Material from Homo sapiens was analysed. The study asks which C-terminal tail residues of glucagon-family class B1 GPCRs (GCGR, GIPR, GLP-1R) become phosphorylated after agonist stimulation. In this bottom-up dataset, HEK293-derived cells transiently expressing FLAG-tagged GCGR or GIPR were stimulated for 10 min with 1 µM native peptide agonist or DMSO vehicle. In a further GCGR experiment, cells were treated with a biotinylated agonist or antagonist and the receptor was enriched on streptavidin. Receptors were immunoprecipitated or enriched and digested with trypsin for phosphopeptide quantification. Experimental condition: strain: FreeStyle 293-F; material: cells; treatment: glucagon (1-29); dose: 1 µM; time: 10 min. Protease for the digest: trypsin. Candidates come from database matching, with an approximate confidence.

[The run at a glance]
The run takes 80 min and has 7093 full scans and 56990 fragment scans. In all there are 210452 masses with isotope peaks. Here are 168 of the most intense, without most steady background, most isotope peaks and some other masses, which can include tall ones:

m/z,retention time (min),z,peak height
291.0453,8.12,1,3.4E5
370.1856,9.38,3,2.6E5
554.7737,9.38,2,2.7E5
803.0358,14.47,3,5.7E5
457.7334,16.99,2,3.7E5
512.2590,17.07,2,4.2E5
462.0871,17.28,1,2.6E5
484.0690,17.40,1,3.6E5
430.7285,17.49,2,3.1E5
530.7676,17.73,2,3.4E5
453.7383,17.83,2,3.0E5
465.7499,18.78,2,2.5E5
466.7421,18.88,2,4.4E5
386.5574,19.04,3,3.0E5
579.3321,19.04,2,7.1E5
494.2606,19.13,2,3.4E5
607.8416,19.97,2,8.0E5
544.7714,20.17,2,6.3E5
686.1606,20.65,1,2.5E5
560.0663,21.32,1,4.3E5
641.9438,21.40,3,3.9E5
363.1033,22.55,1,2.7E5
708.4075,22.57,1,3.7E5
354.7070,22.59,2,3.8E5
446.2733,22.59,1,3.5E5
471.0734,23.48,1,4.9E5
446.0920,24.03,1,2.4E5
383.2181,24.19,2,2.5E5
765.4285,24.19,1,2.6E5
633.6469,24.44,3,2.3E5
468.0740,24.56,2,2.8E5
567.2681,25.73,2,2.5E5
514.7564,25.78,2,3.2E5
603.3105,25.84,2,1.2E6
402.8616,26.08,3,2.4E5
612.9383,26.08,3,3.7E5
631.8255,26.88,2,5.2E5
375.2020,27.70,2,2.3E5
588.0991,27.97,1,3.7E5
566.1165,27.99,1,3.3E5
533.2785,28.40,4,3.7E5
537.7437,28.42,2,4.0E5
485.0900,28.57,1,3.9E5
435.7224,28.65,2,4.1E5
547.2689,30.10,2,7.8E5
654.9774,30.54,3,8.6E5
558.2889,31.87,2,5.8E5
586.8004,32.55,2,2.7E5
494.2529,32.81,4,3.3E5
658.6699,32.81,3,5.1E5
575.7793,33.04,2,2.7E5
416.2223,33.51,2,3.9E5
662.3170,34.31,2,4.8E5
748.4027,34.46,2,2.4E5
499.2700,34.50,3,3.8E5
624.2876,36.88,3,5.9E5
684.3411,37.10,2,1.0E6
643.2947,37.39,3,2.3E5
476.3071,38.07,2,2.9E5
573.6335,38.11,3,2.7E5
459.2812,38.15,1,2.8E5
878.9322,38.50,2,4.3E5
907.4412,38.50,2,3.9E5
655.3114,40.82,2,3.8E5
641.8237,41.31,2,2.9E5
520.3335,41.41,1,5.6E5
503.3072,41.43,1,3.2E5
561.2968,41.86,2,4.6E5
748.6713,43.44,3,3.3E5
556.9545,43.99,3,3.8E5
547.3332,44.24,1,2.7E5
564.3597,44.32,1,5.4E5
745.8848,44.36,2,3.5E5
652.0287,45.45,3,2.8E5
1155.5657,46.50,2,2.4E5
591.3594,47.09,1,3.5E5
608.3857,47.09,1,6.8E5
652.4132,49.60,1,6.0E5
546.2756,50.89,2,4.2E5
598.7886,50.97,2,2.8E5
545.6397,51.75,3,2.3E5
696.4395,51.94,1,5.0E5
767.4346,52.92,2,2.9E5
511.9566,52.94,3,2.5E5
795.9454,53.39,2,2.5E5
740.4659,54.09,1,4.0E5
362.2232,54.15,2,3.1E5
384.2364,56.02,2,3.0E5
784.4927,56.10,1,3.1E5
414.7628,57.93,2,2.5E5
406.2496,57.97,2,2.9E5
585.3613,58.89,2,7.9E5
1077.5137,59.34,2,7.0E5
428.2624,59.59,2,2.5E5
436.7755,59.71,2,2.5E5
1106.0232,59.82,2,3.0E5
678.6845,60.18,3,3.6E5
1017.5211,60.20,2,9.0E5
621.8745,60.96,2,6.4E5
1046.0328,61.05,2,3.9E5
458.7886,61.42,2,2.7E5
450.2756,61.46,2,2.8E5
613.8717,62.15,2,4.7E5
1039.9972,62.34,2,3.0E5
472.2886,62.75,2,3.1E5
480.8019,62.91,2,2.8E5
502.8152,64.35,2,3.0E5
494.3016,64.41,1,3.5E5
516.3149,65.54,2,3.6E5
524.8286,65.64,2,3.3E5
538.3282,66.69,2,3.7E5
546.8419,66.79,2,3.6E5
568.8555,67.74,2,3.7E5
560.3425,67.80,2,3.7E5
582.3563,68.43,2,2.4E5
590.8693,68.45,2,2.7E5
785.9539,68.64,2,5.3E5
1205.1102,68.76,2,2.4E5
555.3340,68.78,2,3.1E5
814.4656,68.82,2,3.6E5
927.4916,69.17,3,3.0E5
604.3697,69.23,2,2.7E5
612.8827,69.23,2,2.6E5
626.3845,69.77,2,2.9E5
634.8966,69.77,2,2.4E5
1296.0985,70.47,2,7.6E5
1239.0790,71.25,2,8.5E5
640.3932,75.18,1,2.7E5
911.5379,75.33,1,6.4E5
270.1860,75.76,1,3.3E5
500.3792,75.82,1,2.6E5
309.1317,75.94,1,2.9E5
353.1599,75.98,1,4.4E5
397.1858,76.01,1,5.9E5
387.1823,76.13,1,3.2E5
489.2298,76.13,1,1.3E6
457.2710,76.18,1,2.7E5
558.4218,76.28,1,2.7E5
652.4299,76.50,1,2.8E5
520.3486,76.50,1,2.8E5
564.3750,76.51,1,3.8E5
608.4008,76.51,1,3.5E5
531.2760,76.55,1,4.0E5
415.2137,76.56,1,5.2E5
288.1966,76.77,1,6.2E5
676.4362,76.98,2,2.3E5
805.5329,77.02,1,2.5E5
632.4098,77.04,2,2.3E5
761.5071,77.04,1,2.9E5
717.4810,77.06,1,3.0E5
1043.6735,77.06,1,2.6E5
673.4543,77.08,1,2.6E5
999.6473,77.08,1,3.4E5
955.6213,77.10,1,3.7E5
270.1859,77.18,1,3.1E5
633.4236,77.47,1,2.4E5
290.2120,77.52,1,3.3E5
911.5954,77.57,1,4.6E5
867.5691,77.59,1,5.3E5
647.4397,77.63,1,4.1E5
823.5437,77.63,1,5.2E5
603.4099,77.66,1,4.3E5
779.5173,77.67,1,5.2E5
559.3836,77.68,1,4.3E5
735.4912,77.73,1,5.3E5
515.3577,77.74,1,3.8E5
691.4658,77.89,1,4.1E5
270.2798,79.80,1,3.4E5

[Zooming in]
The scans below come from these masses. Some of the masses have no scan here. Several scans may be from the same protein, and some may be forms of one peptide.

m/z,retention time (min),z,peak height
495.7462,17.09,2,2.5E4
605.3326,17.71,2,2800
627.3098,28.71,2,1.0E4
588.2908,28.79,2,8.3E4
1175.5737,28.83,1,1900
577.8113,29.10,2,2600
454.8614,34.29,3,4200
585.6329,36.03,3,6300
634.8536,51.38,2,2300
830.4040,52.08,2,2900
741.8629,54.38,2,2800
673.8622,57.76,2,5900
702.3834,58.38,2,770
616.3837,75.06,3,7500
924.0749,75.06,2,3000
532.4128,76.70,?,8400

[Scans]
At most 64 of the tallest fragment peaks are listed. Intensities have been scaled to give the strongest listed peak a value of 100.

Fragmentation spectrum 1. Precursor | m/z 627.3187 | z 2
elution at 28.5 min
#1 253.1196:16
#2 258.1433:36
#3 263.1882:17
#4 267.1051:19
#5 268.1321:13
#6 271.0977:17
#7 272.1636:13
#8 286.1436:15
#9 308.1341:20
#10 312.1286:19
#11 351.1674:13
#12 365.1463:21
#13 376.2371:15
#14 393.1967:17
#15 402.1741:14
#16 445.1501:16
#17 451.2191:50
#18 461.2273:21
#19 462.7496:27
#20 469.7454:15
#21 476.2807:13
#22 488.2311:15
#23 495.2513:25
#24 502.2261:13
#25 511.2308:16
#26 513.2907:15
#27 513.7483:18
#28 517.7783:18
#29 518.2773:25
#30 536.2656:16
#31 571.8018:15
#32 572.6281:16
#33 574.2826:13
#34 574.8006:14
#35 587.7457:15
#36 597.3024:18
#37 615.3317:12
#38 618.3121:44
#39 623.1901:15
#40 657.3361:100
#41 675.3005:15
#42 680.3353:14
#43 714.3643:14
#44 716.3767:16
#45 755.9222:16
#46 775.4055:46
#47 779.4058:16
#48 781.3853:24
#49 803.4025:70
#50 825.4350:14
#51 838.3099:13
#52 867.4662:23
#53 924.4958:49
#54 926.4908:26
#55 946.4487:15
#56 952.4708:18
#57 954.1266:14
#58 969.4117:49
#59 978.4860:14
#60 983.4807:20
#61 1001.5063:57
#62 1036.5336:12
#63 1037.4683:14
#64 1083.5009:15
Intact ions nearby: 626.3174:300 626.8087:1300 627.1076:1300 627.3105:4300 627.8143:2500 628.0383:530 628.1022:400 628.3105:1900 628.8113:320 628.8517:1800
Fragment ions: no assignments
ID: no reliable match

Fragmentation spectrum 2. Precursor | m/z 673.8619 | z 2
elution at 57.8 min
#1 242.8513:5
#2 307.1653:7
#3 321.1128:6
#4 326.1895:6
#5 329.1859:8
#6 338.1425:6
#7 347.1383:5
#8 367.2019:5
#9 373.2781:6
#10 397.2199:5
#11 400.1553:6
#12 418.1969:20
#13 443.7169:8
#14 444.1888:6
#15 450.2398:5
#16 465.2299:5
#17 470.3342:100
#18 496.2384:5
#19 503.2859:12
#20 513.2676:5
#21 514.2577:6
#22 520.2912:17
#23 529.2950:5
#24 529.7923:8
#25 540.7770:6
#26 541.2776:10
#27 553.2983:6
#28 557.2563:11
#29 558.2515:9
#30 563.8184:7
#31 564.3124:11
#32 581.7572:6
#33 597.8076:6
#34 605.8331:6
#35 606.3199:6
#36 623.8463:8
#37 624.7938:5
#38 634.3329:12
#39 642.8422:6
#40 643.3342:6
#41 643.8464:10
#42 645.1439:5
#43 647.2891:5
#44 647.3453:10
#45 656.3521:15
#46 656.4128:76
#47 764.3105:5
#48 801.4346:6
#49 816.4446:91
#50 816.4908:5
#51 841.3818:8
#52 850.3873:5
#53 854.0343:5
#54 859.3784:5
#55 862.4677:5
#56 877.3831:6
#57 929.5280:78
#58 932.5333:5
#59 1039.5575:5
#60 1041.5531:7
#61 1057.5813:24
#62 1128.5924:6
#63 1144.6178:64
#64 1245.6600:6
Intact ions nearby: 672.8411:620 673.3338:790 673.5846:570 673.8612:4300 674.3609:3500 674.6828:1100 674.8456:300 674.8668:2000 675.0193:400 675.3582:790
Fragment ions: y3 +LLK (373.2781), y4 +P (470.3342), y5 +W (656.4128), y6 +C(cam) (816.4446), y7 +L (929.5280), y8 +Q (1057.5813), y8^2+ (529.2950), y9 +S (1144.6178), y10 +T (1245.6600), b4 (418.1969), b7 +LC(cam)W (877.3831), b5-18 (513.2676), b5-17 (514.2577), b7-18 (859.3784), int. WPL (397.2199), int. LC(cam)WP (557.2563)
ID: TTSQLC(cam)WPLLK
P(correct): 0.99
Source protein: Exportin-5 (XPO5, Q9HAV4)

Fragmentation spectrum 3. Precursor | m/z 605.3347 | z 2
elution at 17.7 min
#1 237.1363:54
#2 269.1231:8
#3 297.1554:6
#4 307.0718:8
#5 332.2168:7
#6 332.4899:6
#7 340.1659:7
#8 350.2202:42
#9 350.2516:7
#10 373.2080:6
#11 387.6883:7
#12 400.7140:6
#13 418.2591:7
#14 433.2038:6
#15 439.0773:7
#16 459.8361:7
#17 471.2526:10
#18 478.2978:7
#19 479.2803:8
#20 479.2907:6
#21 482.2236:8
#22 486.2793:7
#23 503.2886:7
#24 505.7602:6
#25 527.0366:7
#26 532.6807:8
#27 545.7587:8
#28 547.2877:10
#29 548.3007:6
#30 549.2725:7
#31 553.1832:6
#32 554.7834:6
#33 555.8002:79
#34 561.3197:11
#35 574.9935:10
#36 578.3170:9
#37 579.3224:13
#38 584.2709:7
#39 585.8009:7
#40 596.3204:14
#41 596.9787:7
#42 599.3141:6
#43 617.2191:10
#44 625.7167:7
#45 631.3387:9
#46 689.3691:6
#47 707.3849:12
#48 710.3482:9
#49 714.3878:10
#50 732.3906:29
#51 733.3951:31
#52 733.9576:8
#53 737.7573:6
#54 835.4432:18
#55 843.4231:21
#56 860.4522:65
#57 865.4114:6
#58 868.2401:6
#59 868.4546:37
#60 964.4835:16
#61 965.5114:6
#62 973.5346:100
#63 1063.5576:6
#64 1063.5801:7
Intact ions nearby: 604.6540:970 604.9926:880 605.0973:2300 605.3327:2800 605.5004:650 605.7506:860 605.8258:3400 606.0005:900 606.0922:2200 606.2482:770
Fragment ions: y4 (503.2886), y5 +Q (631.3387), y6 +T (732.3906), y7 +Q (860.4522), y8 +L (973.5346), y9^2+ +H (555.8002), b2 +VH (237.1363), b3 +L (350.2202), b5 +QT (579.3224), b6 +Q (707.3849), b7 +Q (835.4432), b8 +E (964.4835), b9 +V (1063.5576), y6-18 (714.3878), y7-17 (843.4231), y9-17^2+ (547.2877), b5-18 (561.3197), b6-18 (689.3691)
ID: VHLQTQQEVK
P(correct): 0.99
Source protein: Mitochondrial dicarboxylate carrier (SLC25A10, Q9UBX3)

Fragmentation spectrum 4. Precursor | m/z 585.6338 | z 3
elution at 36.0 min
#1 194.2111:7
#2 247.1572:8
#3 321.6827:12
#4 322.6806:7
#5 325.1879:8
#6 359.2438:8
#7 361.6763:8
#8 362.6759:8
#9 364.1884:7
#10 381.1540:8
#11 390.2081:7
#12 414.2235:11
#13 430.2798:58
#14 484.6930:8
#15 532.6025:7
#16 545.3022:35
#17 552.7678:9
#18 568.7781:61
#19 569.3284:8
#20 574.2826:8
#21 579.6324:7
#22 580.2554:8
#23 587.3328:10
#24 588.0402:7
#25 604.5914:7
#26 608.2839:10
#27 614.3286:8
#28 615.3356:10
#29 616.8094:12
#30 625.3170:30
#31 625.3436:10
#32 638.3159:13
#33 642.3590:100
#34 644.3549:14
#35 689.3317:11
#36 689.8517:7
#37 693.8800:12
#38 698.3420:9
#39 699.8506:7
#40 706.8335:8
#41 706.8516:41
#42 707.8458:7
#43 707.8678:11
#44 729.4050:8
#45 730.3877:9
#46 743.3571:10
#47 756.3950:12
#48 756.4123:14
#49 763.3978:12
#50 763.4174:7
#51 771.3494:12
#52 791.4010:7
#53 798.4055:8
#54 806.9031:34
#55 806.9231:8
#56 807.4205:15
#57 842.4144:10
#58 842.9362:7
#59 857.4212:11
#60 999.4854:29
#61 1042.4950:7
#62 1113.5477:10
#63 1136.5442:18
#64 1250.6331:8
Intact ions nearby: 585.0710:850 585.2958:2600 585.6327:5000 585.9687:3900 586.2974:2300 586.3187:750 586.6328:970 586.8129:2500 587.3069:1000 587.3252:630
Fragment ions: y3 +ALR (359.2438), y4 +A (430.2798), y5 +D (545.3022), y6 +P (642.3590), y6^2+ (321.6827), y7 +N (756.3950), y10 +HDQ (1136.5442), y10^2+ (568.7781), y11^2+ +L (625.3170), y12^2+ +Y (706.8516), y13^2+ +I (763.3978), y14^2+ +S (806.9031), y15^2+ +A (842.4144), b7 (756.4123), b9 +DQ (999.4854), b10 +N (1113.5477), y11-17^2+ (616.8094), y12-17^2+ (698.3420), y14-17^2+ (798.4055), b4-18 (325.1879), parent-18^3+ (579.6324), int. SIY (364.1884), int. HDQ (381.1540)
ID: AASIYLHDQNPDAALR
P(correct): 0.99
Source protein: Coatomer subunit epsilon (COPE, O14579)

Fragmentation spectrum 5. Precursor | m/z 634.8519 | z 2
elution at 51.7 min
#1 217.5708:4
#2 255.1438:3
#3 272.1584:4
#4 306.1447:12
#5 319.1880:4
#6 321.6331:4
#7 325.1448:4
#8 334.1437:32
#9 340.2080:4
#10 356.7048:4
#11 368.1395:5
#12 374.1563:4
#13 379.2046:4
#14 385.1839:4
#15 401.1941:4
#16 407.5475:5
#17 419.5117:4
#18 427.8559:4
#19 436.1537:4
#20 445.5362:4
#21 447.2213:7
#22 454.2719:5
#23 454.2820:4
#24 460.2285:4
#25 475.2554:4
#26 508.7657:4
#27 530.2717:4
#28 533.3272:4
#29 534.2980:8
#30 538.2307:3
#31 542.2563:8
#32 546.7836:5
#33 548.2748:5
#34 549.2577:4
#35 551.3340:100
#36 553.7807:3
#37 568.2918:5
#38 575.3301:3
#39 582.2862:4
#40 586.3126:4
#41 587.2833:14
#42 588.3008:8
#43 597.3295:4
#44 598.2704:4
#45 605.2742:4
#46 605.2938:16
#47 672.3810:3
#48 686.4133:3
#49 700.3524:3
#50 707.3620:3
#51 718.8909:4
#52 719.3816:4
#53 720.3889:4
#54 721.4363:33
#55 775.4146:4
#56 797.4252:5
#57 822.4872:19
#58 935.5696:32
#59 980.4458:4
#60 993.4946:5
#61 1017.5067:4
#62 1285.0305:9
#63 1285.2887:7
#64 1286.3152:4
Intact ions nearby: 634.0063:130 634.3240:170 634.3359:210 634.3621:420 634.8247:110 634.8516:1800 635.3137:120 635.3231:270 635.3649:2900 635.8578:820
Fragment ions: y7 (822.4872), y8 +L (935.5696), b3 +MTT (334.1437), b5 +LK (575.3301), b7 +EA (775.4146), b7-18^2+ (379.2046)
ID: MTTLKEAVTFK
P(correct): 0.90
Source protein: Zinc finger protein 225 (ZNF225, Q9UK10)

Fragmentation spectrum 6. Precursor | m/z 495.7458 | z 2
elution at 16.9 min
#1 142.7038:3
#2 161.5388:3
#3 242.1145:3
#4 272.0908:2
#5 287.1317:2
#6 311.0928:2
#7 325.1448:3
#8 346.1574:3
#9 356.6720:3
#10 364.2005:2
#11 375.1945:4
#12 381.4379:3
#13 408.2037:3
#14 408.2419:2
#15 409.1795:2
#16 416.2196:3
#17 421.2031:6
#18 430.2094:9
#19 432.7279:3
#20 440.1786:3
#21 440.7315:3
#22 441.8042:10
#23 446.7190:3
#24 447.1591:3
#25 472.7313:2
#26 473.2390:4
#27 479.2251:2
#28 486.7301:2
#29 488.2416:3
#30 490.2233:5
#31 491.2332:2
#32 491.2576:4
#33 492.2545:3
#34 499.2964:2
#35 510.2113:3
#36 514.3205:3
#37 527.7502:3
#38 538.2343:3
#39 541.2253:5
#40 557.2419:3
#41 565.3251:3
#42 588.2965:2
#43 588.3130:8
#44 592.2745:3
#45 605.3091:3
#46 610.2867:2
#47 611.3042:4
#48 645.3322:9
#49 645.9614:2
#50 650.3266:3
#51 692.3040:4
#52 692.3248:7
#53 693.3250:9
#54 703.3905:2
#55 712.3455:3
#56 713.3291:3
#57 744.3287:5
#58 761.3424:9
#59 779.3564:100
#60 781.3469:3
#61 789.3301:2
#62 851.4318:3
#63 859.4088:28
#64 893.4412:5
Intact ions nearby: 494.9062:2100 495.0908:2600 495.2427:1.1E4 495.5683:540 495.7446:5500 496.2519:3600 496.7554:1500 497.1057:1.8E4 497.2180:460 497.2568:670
Fragment ions: y5 (375.1945), y8 +VGG (588.3130), y9 +G (645.3322), b4 (287.1317)
ID: ASGAGGVGGGGGGK as its M+2 isotope
P(correct): 0.60
Source protein: Nuclear pore complex protein Nup153 (NUP153, P49790), if the peptide is right

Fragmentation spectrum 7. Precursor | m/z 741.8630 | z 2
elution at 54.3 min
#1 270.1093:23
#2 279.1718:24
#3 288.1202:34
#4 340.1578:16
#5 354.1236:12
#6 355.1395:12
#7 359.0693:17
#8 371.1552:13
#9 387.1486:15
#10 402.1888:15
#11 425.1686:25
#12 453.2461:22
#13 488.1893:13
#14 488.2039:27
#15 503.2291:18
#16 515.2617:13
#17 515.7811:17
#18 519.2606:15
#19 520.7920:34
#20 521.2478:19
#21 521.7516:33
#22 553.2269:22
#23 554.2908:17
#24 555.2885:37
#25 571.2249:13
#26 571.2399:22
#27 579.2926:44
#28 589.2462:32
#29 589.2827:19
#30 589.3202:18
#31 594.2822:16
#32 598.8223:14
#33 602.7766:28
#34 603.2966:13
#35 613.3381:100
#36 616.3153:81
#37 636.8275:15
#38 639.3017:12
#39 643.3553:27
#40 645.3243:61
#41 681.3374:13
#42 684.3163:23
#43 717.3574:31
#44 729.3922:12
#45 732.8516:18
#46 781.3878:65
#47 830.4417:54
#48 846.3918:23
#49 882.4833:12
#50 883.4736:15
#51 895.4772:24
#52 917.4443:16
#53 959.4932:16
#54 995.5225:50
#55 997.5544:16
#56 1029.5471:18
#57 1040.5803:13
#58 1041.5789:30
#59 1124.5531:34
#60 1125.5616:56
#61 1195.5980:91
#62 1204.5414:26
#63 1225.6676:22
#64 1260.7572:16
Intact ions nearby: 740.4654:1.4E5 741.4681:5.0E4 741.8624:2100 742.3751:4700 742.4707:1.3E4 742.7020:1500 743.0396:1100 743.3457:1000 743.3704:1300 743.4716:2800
Fragment ions: y2 +LF (279.1718), y4 +HY (579.2926), y6 +TT (781.3878), y8 +TI (995.5225), y9 +E (1124.5531), y10 +A (1195.5980), b3 +TGE (288.1202), b5 +AE (488.2039), b6 +T (589.2462), b10^2+ (521.2478), b11 +Y (1204.5414), b11^2+ (602.7766), b3-18 (270.1093), b6-18 (571.2399), b7-18 (684.3163), parent-18^2+ (732.8516), int. GEAE (387.1486), int. ITTH (453.2461), int. THYL (515.2617)
ID: TGEAETITTHYLF
P(correct): 0.99
Source protein: ER lumen protein-retaining receptor 2 (KDELR2, P33947) (or a close relative)

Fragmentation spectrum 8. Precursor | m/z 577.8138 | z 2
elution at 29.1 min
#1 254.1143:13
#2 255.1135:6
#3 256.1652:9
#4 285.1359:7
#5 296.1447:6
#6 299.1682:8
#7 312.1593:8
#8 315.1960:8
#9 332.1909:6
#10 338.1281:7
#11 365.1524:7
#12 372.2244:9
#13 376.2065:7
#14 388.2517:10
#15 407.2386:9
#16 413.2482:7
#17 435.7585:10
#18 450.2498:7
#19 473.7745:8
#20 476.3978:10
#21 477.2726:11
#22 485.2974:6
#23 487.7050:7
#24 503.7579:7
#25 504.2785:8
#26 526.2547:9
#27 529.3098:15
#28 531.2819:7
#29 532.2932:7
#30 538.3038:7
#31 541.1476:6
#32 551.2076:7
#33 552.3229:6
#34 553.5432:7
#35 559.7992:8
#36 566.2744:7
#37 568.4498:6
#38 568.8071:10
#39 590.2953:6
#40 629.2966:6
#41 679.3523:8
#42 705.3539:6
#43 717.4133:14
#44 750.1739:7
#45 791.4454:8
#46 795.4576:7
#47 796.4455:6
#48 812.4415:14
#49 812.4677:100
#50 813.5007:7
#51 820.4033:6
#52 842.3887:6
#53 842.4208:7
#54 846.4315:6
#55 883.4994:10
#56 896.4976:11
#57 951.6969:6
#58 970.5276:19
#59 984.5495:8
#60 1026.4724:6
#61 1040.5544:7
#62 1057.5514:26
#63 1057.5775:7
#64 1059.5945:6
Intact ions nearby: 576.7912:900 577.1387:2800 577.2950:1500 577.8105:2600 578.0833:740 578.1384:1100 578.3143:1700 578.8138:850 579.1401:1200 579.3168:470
Fragment ions: y7 (812.4677), y8 +A (883.4994), y9 +S (970.5276), y10 +S (1057.5514), y10-17 (1040.5544), b3-18 (254.1143), parent-18^2+ (568.8071)
ID: PSSAPELQAVR
P(correct): 0.85
Source protein: Coatomer subunit epsilon (COPE, O14579)

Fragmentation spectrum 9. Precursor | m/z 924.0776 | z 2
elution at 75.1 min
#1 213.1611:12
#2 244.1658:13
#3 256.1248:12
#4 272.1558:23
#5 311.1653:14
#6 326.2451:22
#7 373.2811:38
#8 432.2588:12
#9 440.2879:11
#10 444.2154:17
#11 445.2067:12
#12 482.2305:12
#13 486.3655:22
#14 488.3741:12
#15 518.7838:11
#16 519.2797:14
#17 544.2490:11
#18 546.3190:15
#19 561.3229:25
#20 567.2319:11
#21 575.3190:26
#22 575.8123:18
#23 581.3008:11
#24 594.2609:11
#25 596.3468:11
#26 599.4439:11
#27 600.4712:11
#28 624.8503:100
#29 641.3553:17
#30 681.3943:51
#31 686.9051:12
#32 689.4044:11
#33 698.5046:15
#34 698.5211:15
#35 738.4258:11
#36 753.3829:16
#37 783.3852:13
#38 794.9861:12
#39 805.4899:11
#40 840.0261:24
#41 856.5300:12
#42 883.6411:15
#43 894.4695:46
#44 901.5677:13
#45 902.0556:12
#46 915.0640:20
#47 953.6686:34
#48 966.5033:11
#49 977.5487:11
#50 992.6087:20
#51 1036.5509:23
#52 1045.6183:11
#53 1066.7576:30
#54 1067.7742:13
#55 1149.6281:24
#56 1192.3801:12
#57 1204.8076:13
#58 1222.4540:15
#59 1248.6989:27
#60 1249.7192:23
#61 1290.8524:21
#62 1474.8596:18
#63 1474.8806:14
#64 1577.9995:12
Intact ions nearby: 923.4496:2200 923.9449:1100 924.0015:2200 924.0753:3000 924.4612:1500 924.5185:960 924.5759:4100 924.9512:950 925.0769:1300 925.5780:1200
Fragment ions: y3 +LLK (373.2811), y4 +L (486.3655), y5 +I (599.4439), y6 +V (698.5211), y9 +AAI (953.6686), y10 +L (1066.7576), y12 +SH (1290.8524), b2 +(cam)-LT (272.1558), b4 +GD (444.2154), b8 (894.4695), b10 +AA (1036.5509), b10^2+ (518.7838), b11 +I (1149.6281), b11^2+ (575.3190), b12 +V (1248.6989), b12^2+ (624.8503), b13^2+ +I (681.3943), b14 +L (1474.8596), b3-18 (311.1653), a2 (244.1658), parent-18^2+ (915.0640), int. IV (213.1611), int. IVI (326.2451)
ID: (cam)-LTGDLSHLAAIVILLLK
P(correct): 0.50
Source protein: ER lumen protein-retaining receptor 2 (KDELR2, P33947), if the peptide is right

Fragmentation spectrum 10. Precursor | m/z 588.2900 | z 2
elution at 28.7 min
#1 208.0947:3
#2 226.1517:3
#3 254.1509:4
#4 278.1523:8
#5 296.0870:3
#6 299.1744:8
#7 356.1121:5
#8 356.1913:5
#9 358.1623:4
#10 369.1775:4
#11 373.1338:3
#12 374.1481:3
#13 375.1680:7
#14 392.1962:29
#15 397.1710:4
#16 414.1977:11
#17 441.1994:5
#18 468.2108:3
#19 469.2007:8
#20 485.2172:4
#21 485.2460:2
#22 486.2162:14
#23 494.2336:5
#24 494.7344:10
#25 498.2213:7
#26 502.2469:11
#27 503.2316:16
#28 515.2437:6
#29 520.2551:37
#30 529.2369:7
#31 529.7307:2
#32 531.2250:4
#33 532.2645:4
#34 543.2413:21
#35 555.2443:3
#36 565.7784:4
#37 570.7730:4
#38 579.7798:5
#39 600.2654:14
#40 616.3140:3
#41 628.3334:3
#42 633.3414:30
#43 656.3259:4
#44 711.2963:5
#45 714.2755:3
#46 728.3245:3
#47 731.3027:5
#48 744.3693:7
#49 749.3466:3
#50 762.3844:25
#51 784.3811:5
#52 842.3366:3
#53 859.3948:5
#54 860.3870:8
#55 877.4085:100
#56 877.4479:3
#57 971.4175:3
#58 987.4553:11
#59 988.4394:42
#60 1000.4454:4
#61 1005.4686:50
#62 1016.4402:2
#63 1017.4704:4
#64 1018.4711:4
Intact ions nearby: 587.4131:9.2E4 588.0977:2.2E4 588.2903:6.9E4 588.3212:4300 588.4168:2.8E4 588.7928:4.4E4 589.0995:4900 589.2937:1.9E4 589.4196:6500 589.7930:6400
Fragment ions: y2 +MK (278.1523), y8 (877.4085), y10 +AG (1005.4686), y10^2+ (503.2316), b4 (299.1744), b5 +G (356.1913), b7 +DE (600.2654), b8 +Q (728.3245), y8-18 (859.3948), y8-17 (860.3870), y10-18 (987.4553), y10-17 (988.4394), y10-18^2+ (494.2336), b8-17 (711.2963), parent-17^2+ (579.7798), int. DEQ (373.1338)
ID: AVAGGDEQVAMK
P(correct): 0.98
Source protein: RanBP-type and C3HC4-type zinc finger-containing protein 1 (RBCK1, Q9BYM8)

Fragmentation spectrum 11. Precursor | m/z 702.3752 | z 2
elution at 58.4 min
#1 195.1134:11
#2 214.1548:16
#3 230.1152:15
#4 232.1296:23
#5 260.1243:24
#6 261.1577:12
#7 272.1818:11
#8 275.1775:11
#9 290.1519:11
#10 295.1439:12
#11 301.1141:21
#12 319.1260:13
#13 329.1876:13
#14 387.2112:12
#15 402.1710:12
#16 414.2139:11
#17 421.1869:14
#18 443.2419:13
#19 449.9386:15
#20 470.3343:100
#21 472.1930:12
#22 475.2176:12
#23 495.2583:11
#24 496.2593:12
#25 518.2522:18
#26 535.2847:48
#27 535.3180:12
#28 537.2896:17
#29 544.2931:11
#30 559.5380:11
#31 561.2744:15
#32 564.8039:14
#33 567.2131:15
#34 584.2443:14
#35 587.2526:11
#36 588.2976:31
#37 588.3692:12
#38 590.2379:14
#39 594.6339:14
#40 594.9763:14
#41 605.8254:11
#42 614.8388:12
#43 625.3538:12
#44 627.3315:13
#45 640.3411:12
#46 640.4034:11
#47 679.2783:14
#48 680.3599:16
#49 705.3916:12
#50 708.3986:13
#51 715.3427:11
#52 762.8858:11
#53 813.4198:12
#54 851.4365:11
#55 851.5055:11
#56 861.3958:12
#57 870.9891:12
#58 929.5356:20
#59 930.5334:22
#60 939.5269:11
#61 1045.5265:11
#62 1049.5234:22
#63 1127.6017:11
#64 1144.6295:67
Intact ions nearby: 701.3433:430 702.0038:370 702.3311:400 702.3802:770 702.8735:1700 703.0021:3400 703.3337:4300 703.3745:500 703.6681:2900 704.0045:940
Fragment ions: y4 (470.3343), y7 +LC(cam)W (929.5356), y9 +SQ (1144.6295), b2 +(cam)-TT (260.1243), b4 +SQ (475.2176), b5 +L (588.2976), y9-17 (1127.6017), a2 (232.1296), y7 isotope (930.5334)
ID: (cam)-TTSQLC(cam)WPLLK
P(correct): 0.35
Source protein: Exportin-5 (XPO5, Q9HAV4), if the peptide is right

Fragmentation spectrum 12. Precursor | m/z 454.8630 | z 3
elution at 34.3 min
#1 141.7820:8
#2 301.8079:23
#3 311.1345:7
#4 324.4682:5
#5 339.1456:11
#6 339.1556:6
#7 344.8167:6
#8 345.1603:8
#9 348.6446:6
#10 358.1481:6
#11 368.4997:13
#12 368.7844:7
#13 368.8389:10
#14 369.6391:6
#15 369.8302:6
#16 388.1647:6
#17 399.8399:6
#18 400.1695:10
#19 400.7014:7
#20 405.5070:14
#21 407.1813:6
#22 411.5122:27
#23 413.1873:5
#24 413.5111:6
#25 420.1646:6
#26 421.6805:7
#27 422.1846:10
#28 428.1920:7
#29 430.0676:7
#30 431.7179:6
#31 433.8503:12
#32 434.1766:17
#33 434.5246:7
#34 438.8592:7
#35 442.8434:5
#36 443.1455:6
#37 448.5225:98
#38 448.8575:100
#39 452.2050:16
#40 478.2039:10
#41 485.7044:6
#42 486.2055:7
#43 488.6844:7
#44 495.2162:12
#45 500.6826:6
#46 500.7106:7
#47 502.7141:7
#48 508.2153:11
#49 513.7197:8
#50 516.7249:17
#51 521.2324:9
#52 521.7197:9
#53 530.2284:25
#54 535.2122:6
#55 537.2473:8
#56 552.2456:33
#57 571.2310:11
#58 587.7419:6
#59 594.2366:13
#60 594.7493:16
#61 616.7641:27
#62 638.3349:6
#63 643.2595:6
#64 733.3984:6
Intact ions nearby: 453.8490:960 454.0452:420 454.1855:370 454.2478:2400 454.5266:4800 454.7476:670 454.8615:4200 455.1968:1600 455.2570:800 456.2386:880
Fragment ions: y13^2+ (587.7419), b6 (552.2456), parent-17^3+ (448.5225), parent-17^3+ isotope (448.8575)
ID: WGPGGPGDTSGGC(cam)R as its M+2 isotope
P(correct): 0.40
Source protein: RanBP-type and C3HC4-type zinc finger-containing protein 1 (RBCK1, Q9BYM8), if the peptide is right

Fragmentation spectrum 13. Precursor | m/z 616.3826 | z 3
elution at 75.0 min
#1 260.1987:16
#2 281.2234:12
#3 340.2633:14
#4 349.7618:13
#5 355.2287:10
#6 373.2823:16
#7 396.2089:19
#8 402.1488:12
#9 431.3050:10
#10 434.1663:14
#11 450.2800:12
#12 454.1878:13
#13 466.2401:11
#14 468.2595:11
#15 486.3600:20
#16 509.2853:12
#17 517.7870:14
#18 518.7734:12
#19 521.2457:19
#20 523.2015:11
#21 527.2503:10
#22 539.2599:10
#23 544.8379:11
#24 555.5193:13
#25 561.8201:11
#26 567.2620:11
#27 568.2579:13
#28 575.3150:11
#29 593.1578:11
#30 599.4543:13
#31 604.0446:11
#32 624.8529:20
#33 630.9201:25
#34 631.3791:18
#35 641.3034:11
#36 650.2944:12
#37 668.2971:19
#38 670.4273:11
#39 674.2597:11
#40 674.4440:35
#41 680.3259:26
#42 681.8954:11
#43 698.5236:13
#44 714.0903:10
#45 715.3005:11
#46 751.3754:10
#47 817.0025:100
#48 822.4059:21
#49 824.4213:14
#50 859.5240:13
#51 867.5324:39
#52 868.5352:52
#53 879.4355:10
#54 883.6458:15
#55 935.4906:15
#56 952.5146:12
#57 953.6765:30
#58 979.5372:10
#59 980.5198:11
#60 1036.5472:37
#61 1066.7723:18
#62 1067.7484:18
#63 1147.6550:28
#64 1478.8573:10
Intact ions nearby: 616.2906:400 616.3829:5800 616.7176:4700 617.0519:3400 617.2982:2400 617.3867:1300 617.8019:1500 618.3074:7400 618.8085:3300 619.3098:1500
Fragment ions: y2 +LK (260.1987), y3 +L (373.2823), y4 +L (486.3600), y5 +I (599.4543), y6 +V (698.5236), y6^2+ (349.7618), y9 +AAI (953.6765), y10 +L (1066.7723), y11^2+ +H(cam) (630.9201), y12^2+ +S (674.4440), y15^2+ +GDL (817.0025), y16^2+ +T (867.5324), b10 (1036.5472), b10^2+ (518.7734), b11^2+ +I (575.3150), b12^2+ +V (624.8529), int. ILL (340.2633), int. SH(cam)LA (466.2401)
ID: LTGDLSH(cam)LAAIVILLLK
P(correct): 0.90
Source protein: ER lumen protein-retaining receptor 2 (KDELR2, P33947)

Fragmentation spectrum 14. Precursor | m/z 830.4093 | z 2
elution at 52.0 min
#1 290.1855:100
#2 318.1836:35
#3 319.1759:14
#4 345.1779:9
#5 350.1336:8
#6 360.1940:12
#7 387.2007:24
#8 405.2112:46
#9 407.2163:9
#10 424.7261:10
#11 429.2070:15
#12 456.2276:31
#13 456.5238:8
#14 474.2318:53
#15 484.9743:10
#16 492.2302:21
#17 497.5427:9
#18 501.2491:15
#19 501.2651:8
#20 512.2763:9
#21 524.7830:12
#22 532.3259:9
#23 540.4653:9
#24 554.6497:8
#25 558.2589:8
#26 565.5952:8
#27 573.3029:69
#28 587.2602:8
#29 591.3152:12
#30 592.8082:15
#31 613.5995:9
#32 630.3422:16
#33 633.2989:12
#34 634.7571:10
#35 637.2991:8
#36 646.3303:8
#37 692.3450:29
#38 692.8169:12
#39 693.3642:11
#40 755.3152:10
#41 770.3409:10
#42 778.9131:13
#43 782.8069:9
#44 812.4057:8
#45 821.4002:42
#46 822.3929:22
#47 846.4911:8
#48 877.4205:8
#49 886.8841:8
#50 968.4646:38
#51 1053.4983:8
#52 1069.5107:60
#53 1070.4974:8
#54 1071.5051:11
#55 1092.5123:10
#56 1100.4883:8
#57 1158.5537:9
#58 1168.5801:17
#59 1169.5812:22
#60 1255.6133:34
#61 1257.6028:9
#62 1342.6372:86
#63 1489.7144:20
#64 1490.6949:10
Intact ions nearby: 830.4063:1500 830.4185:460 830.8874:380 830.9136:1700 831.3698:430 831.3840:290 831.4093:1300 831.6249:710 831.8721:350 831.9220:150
Fragment ions: y4 (492.2302), y6 +TV (692.3450), y7 +E (821.4002), y11 (1255.6133), y12 +S (1342.6372), y13 +F (1489.7144), b2 +(cam)-LF (318.1836), b3 +S (405.2112), b5 +SV (591.3152), b8 +TFE (968.4646), b9 +T (1069.5107), b10 +V (1168.5801), y3-18 (345.1779), b3-18 (387.2007), b4-18 (474.2318), b5-18 (573.3029), a2 (290.1855), b10 isotope (1169.5812)
ID: (cam)-LFSSVTFETVEESK
P(correct): 0.90
Source protein: Exportin-5 (XPO5, Q9HAV4)

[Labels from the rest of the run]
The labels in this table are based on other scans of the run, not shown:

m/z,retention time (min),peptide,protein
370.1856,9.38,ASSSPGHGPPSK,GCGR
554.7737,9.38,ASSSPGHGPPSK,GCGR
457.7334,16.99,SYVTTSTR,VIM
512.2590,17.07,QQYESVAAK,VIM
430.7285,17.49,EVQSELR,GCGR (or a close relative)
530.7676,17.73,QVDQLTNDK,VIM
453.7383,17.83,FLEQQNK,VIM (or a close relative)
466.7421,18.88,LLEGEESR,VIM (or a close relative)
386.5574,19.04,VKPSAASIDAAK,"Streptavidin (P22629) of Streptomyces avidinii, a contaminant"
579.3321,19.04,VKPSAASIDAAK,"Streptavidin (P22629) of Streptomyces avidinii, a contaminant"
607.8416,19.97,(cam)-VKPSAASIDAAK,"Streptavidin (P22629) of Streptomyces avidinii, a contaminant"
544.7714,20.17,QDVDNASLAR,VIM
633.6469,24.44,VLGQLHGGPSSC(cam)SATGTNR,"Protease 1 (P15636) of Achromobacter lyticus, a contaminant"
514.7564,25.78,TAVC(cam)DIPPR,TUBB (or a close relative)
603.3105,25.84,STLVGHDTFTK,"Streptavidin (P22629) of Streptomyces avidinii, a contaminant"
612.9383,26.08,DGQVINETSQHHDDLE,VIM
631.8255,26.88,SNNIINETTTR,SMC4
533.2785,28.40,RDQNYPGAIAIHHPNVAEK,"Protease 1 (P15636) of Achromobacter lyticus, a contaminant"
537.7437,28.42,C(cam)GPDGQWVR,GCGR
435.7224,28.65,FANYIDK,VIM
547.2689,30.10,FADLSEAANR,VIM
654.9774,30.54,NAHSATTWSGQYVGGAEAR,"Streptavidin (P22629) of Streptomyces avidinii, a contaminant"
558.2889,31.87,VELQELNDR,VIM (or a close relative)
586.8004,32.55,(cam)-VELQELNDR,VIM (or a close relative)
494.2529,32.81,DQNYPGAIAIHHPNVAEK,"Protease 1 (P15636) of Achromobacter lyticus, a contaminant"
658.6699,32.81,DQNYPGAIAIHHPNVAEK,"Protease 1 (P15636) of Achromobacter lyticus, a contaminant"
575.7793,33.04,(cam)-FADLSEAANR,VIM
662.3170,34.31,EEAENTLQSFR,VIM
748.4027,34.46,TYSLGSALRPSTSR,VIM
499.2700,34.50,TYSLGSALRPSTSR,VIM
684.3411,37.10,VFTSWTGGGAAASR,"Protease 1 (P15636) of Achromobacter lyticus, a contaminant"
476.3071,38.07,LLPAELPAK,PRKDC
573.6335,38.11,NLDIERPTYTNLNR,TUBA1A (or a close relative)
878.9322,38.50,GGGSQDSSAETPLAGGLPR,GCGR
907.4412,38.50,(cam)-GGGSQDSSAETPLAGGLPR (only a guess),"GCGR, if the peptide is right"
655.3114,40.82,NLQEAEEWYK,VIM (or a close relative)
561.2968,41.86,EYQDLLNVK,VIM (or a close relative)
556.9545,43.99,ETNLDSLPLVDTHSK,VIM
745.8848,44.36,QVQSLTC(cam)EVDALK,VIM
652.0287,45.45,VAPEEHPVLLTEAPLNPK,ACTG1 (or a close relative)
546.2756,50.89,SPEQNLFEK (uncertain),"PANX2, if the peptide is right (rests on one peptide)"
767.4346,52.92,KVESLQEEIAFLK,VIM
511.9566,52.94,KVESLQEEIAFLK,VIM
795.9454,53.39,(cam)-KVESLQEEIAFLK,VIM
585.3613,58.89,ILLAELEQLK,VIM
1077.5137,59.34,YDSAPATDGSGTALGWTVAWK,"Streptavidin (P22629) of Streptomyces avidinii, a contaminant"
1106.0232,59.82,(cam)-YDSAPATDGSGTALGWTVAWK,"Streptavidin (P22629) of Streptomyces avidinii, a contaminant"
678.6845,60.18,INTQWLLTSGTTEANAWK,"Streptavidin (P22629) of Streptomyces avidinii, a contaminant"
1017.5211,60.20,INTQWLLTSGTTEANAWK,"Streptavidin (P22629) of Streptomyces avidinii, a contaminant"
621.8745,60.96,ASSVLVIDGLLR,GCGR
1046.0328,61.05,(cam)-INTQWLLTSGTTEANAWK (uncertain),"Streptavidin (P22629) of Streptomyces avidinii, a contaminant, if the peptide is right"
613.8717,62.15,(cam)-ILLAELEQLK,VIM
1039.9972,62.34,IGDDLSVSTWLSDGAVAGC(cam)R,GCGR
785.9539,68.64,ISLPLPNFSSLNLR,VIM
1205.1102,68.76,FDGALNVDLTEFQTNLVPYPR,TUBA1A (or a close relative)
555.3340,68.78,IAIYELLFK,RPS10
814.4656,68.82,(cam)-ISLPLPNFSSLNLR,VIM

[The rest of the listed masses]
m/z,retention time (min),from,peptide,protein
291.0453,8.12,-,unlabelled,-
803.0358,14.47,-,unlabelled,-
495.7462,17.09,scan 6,ASGAGGVGGGGGGK as its M+2 isotope (uncertain),"NUP153, if the peptide is right"
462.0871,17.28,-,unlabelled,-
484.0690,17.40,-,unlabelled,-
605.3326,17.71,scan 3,VHLQTQQEVK,SLC25A10
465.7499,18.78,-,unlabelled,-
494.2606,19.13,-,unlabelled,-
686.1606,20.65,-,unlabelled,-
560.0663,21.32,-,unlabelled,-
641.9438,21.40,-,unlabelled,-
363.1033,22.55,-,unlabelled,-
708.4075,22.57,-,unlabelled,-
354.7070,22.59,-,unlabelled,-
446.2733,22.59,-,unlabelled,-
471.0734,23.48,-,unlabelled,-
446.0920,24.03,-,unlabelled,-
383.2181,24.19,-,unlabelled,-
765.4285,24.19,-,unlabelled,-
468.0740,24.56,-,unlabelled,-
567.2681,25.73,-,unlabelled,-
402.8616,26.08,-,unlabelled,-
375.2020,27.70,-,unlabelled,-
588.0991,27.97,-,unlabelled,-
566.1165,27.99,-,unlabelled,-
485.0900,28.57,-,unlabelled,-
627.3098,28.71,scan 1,unlabelled,-
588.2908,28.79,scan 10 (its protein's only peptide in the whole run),AVAGGDEQVAMK,RBCK1 (rests on one peptide)
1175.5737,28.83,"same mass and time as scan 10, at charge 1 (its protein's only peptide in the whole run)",AVAGGDEQVAMK,RBCK1 (rests on one peptide)
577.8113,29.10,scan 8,PSSAPELQAVR,COPE
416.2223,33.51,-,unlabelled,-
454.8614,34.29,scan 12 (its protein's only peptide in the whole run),WGPGGPGDTSGGC(cam)R as its M+2 isotope (only a guess),"RBCK1, if the peptide is right (rests on one peptide)"
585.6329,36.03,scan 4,AASIYLHDQNPDAALR,COPE
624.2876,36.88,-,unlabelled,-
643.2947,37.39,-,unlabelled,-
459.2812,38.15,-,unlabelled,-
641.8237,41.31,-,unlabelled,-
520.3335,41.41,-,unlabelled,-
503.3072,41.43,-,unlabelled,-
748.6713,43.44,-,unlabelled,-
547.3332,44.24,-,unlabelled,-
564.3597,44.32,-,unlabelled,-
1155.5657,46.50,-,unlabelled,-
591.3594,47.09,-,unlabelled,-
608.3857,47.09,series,"likely an ethoxylated polymer, one of a series 44.026 Da apart in neutral mass",-
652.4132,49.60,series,"likely an ethoxylated polymer, one of a series 44.026 Da apart in neutral mass",-
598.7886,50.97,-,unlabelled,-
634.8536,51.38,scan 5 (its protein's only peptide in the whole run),MTTLKEAVTFK,ZNF225 (rests on one peptide)
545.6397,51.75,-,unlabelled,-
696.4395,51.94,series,"likely an ethoxylated polymer, one of a series 44.026 Da apart in neutral mass",-
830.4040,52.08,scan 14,(cam)-LFSSVTFETVEESK,XPO5
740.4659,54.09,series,"likely an ethoxylated polymer, one of a series 44.026 Da apart in neutral mass",-
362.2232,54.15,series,"likely an ethoxylated polymer, one of a series 44.026 Da apart in neutral mass",-
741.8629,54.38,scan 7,TGEAETITTHYLF,KDELR2 (or a close relative)
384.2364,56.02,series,"likely an ethoxylated polymer, one of a series 44.026 Da apart in neutral mass",-
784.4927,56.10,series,"likely an ethoxylated polymer, one of a series 44.026 Da apart in neutral mass",-
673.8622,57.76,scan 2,TTSQLC(cam)WPLLK,XPO5
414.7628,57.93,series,"likely an ethoxylated polymer, one of a series 44.026 Da apart in neutral mass",-
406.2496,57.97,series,"likely an ethoxylated polymer, one of a series 44.026 Da apart in neutral mass",-
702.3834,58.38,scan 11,(cam)-TTSQLC(cam)WPLLK (only a guess),"XPO5, if the peptide is right"
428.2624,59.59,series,"likely an ethoxylated polymer, one of a series 44.026 Da apart in neutral mass",-
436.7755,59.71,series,"likely an ethoxylated polymer, one of a series 44.026 Da apart in neutral mass",-
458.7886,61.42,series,"likely an ethoxylated polymer, one of a series 44.026 Da apart in neutral mass",-
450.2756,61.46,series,"likely an ethoxylated polymer, one of a series 44.026 Da apart in neutral mass",-
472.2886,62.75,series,"likely an ethoxylated polymer, one of a series 44.026 Da apart in neutral mass",-
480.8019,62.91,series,"likely an ethoxylated polymer, one of a series 44.026 Da apart in neutral mass",-
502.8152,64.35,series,"likely an ethoxylated polymer, one of a series 44.026 Da apart in neutral mass",-
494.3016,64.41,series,"likely an ethoxylated polymer, one of a series 44.026 Da apart in neutral mass",-
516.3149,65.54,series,"likely an ethoxylated polymer, one of a series 44.026 Da apart in neutral mass",-
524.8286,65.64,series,"likely an ethoxylated polymer, one of a series 44.026 Da apart in neutral mass",-
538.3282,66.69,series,"likely an ethoxylated polymer, one of a series 44.026 Da apart in neutral mass",-
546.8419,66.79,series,"likely an ethoxylated polymer, one of a series 44.026 Da apart in neutral mass",-
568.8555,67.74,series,"likely an ethoxylated polymer, one of a series 44.026 Da apart in neutral mass",-
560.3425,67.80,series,"likely an ethoxylated polymer, one of a series 44.026 Da apart in neutral mass",-
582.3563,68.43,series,"likely an ethoxylated polymer, one of a series 44.026 Da apart in neutral mass",-
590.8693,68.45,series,"likely an ethoxylated polymer, one of a series 44.026 Da apart in neutral mass",-
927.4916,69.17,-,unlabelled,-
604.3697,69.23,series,"likely an ethoxylated polymer, one of a series 44.026 Da apart in neutral mass",-
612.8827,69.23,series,"likely an ethoxylated polymer, one of a series 44.026 Da apart in neutral mass",-
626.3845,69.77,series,"likely an ethoxylated polymer, one of a series 44.026 Da apart in neutral mass",-
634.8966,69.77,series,"likely an ethoxylated polymer, one of a series 44.026 Da apart in neutral mass",-
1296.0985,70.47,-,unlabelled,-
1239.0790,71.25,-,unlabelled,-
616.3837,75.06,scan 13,LTGDLSH(cam)LAAIVILLLK,KDELR2
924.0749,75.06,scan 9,(cam)-LTGDLSHLAAIVILLLK (uncertain),"KDELR2, if the peptide is right"
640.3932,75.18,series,"likely an ethoxylated polymer, one of a series 44.026 Da apart in neutral mass",-
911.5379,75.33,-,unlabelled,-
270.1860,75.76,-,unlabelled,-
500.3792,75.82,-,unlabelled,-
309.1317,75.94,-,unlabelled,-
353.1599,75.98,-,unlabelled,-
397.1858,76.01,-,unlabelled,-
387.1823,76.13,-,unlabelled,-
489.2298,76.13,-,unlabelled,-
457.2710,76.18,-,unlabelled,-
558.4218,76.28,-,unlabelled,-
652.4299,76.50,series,"likely an ethoxylated polymer, one of a series 44.026 Da apart in neutral mass",-
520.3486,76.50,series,"likely an ethoxylated polymer, one of a series 44.026 Da apart in neutral mass",-
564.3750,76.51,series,"likely an ethoxylated polymer, one of a series 44.026 Da apart in neutral mass",-
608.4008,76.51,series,"likely an ethoxylated polymer, one of a series 44.026 Da apart in neutral mass",-
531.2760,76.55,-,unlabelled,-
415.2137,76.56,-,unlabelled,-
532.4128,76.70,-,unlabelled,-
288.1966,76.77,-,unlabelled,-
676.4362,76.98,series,"likely an ethoxylated polymer, one of a series 44.026 Da apart in neutral mass",-
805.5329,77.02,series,"likely an ethoxylated polymer, one of a series 44.026 Da apart in neutral mass",-
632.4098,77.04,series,"likely an ethoxylated polymer, one of a series 44.026 Da apart in neutral mass",-
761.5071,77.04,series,"likely an ethoxylated polymer, one of a series 44.026 Da apart in neutral mass",-
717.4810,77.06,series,"likely an ethoxylated polymer, one of a series 44.026 Da apart in neutral mass",-
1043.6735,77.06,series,"likely an ethoxylated polymer, one of a series 44.026 Da apart in neutral mass",-
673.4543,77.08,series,"likely an ethoxylated polymer, one of a series 44.026 Da apart in neutral mass",-
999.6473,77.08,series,"likely an ethoxylated polymer, one of a series 44.026 Da apart in neutral mass",-
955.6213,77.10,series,"likely an ethoxylated polymer, one of a series 44.026 Da apart in neutral mass",-
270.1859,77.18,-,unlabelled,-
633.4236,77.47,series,"likely an ethoxylated polymer, one of a series 44.026 Da apart in neutral mass",-
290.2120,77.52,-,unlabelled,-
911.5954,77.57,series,"likely an ethoxylated polymer, one of a series 44.026 Da apart in neutral mass",-
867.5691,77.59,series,"likely an ethoxylated polymer, one of a series 44.026 Da apart in neutral mass",-
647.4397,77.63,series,"likely an ethoxylated polymer, one of a series 44.026 Da apart in neutral mass",-
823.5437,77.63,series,"likely an ethoxylated polymer, one of a series 44.026 Da apart in neutral mass",-
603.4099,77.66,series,"likely an ethoxylated polymer, one of a series 44.026 Da apart in neutral mass",-
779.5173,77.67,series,"likely an ethoxylated polymer, one of a series 44.026 Da apart in neutral mass",-
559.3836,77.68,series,"likely an ethoxylated polymer, one of a series 44.026 Da apart in neutral mass",-
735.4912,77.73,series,"likely an ethoxylated polymer, one of a series 44.026 Da apart in neutral mass",-
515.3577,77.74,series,"likely an ethoxylated polymer, one of a series 44.026 Da apart in neutral mass",-
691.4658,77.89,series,"likely an ethoxylated polymer, one of a series 44.026 Da apart in neutral mass",-
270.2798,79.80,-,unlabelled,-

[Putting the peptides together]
- Scans 2 and 14: 2 peptides of Exportin-5 (XPO5, Q9HAV4). These scans cover residues 577-590 and 1047-1057 of its 1204 residues. Scan 11 may belong here too.
- Scans 4 and 8: 2 peptides of Coatomer subunit epsilon (COPE, O14579). These scans cover residues 75-85 and 123-138 of its 308 residues.
- Scans 7 and 13: 2 peptides of ER lumen protein-retaining receptor 2 (KDELR2, P33947). These scans cover residues 6-22 and 141-153 of its 212 residues. 1 of the peptides could also come from a close relative. Scan 9 may belong here too.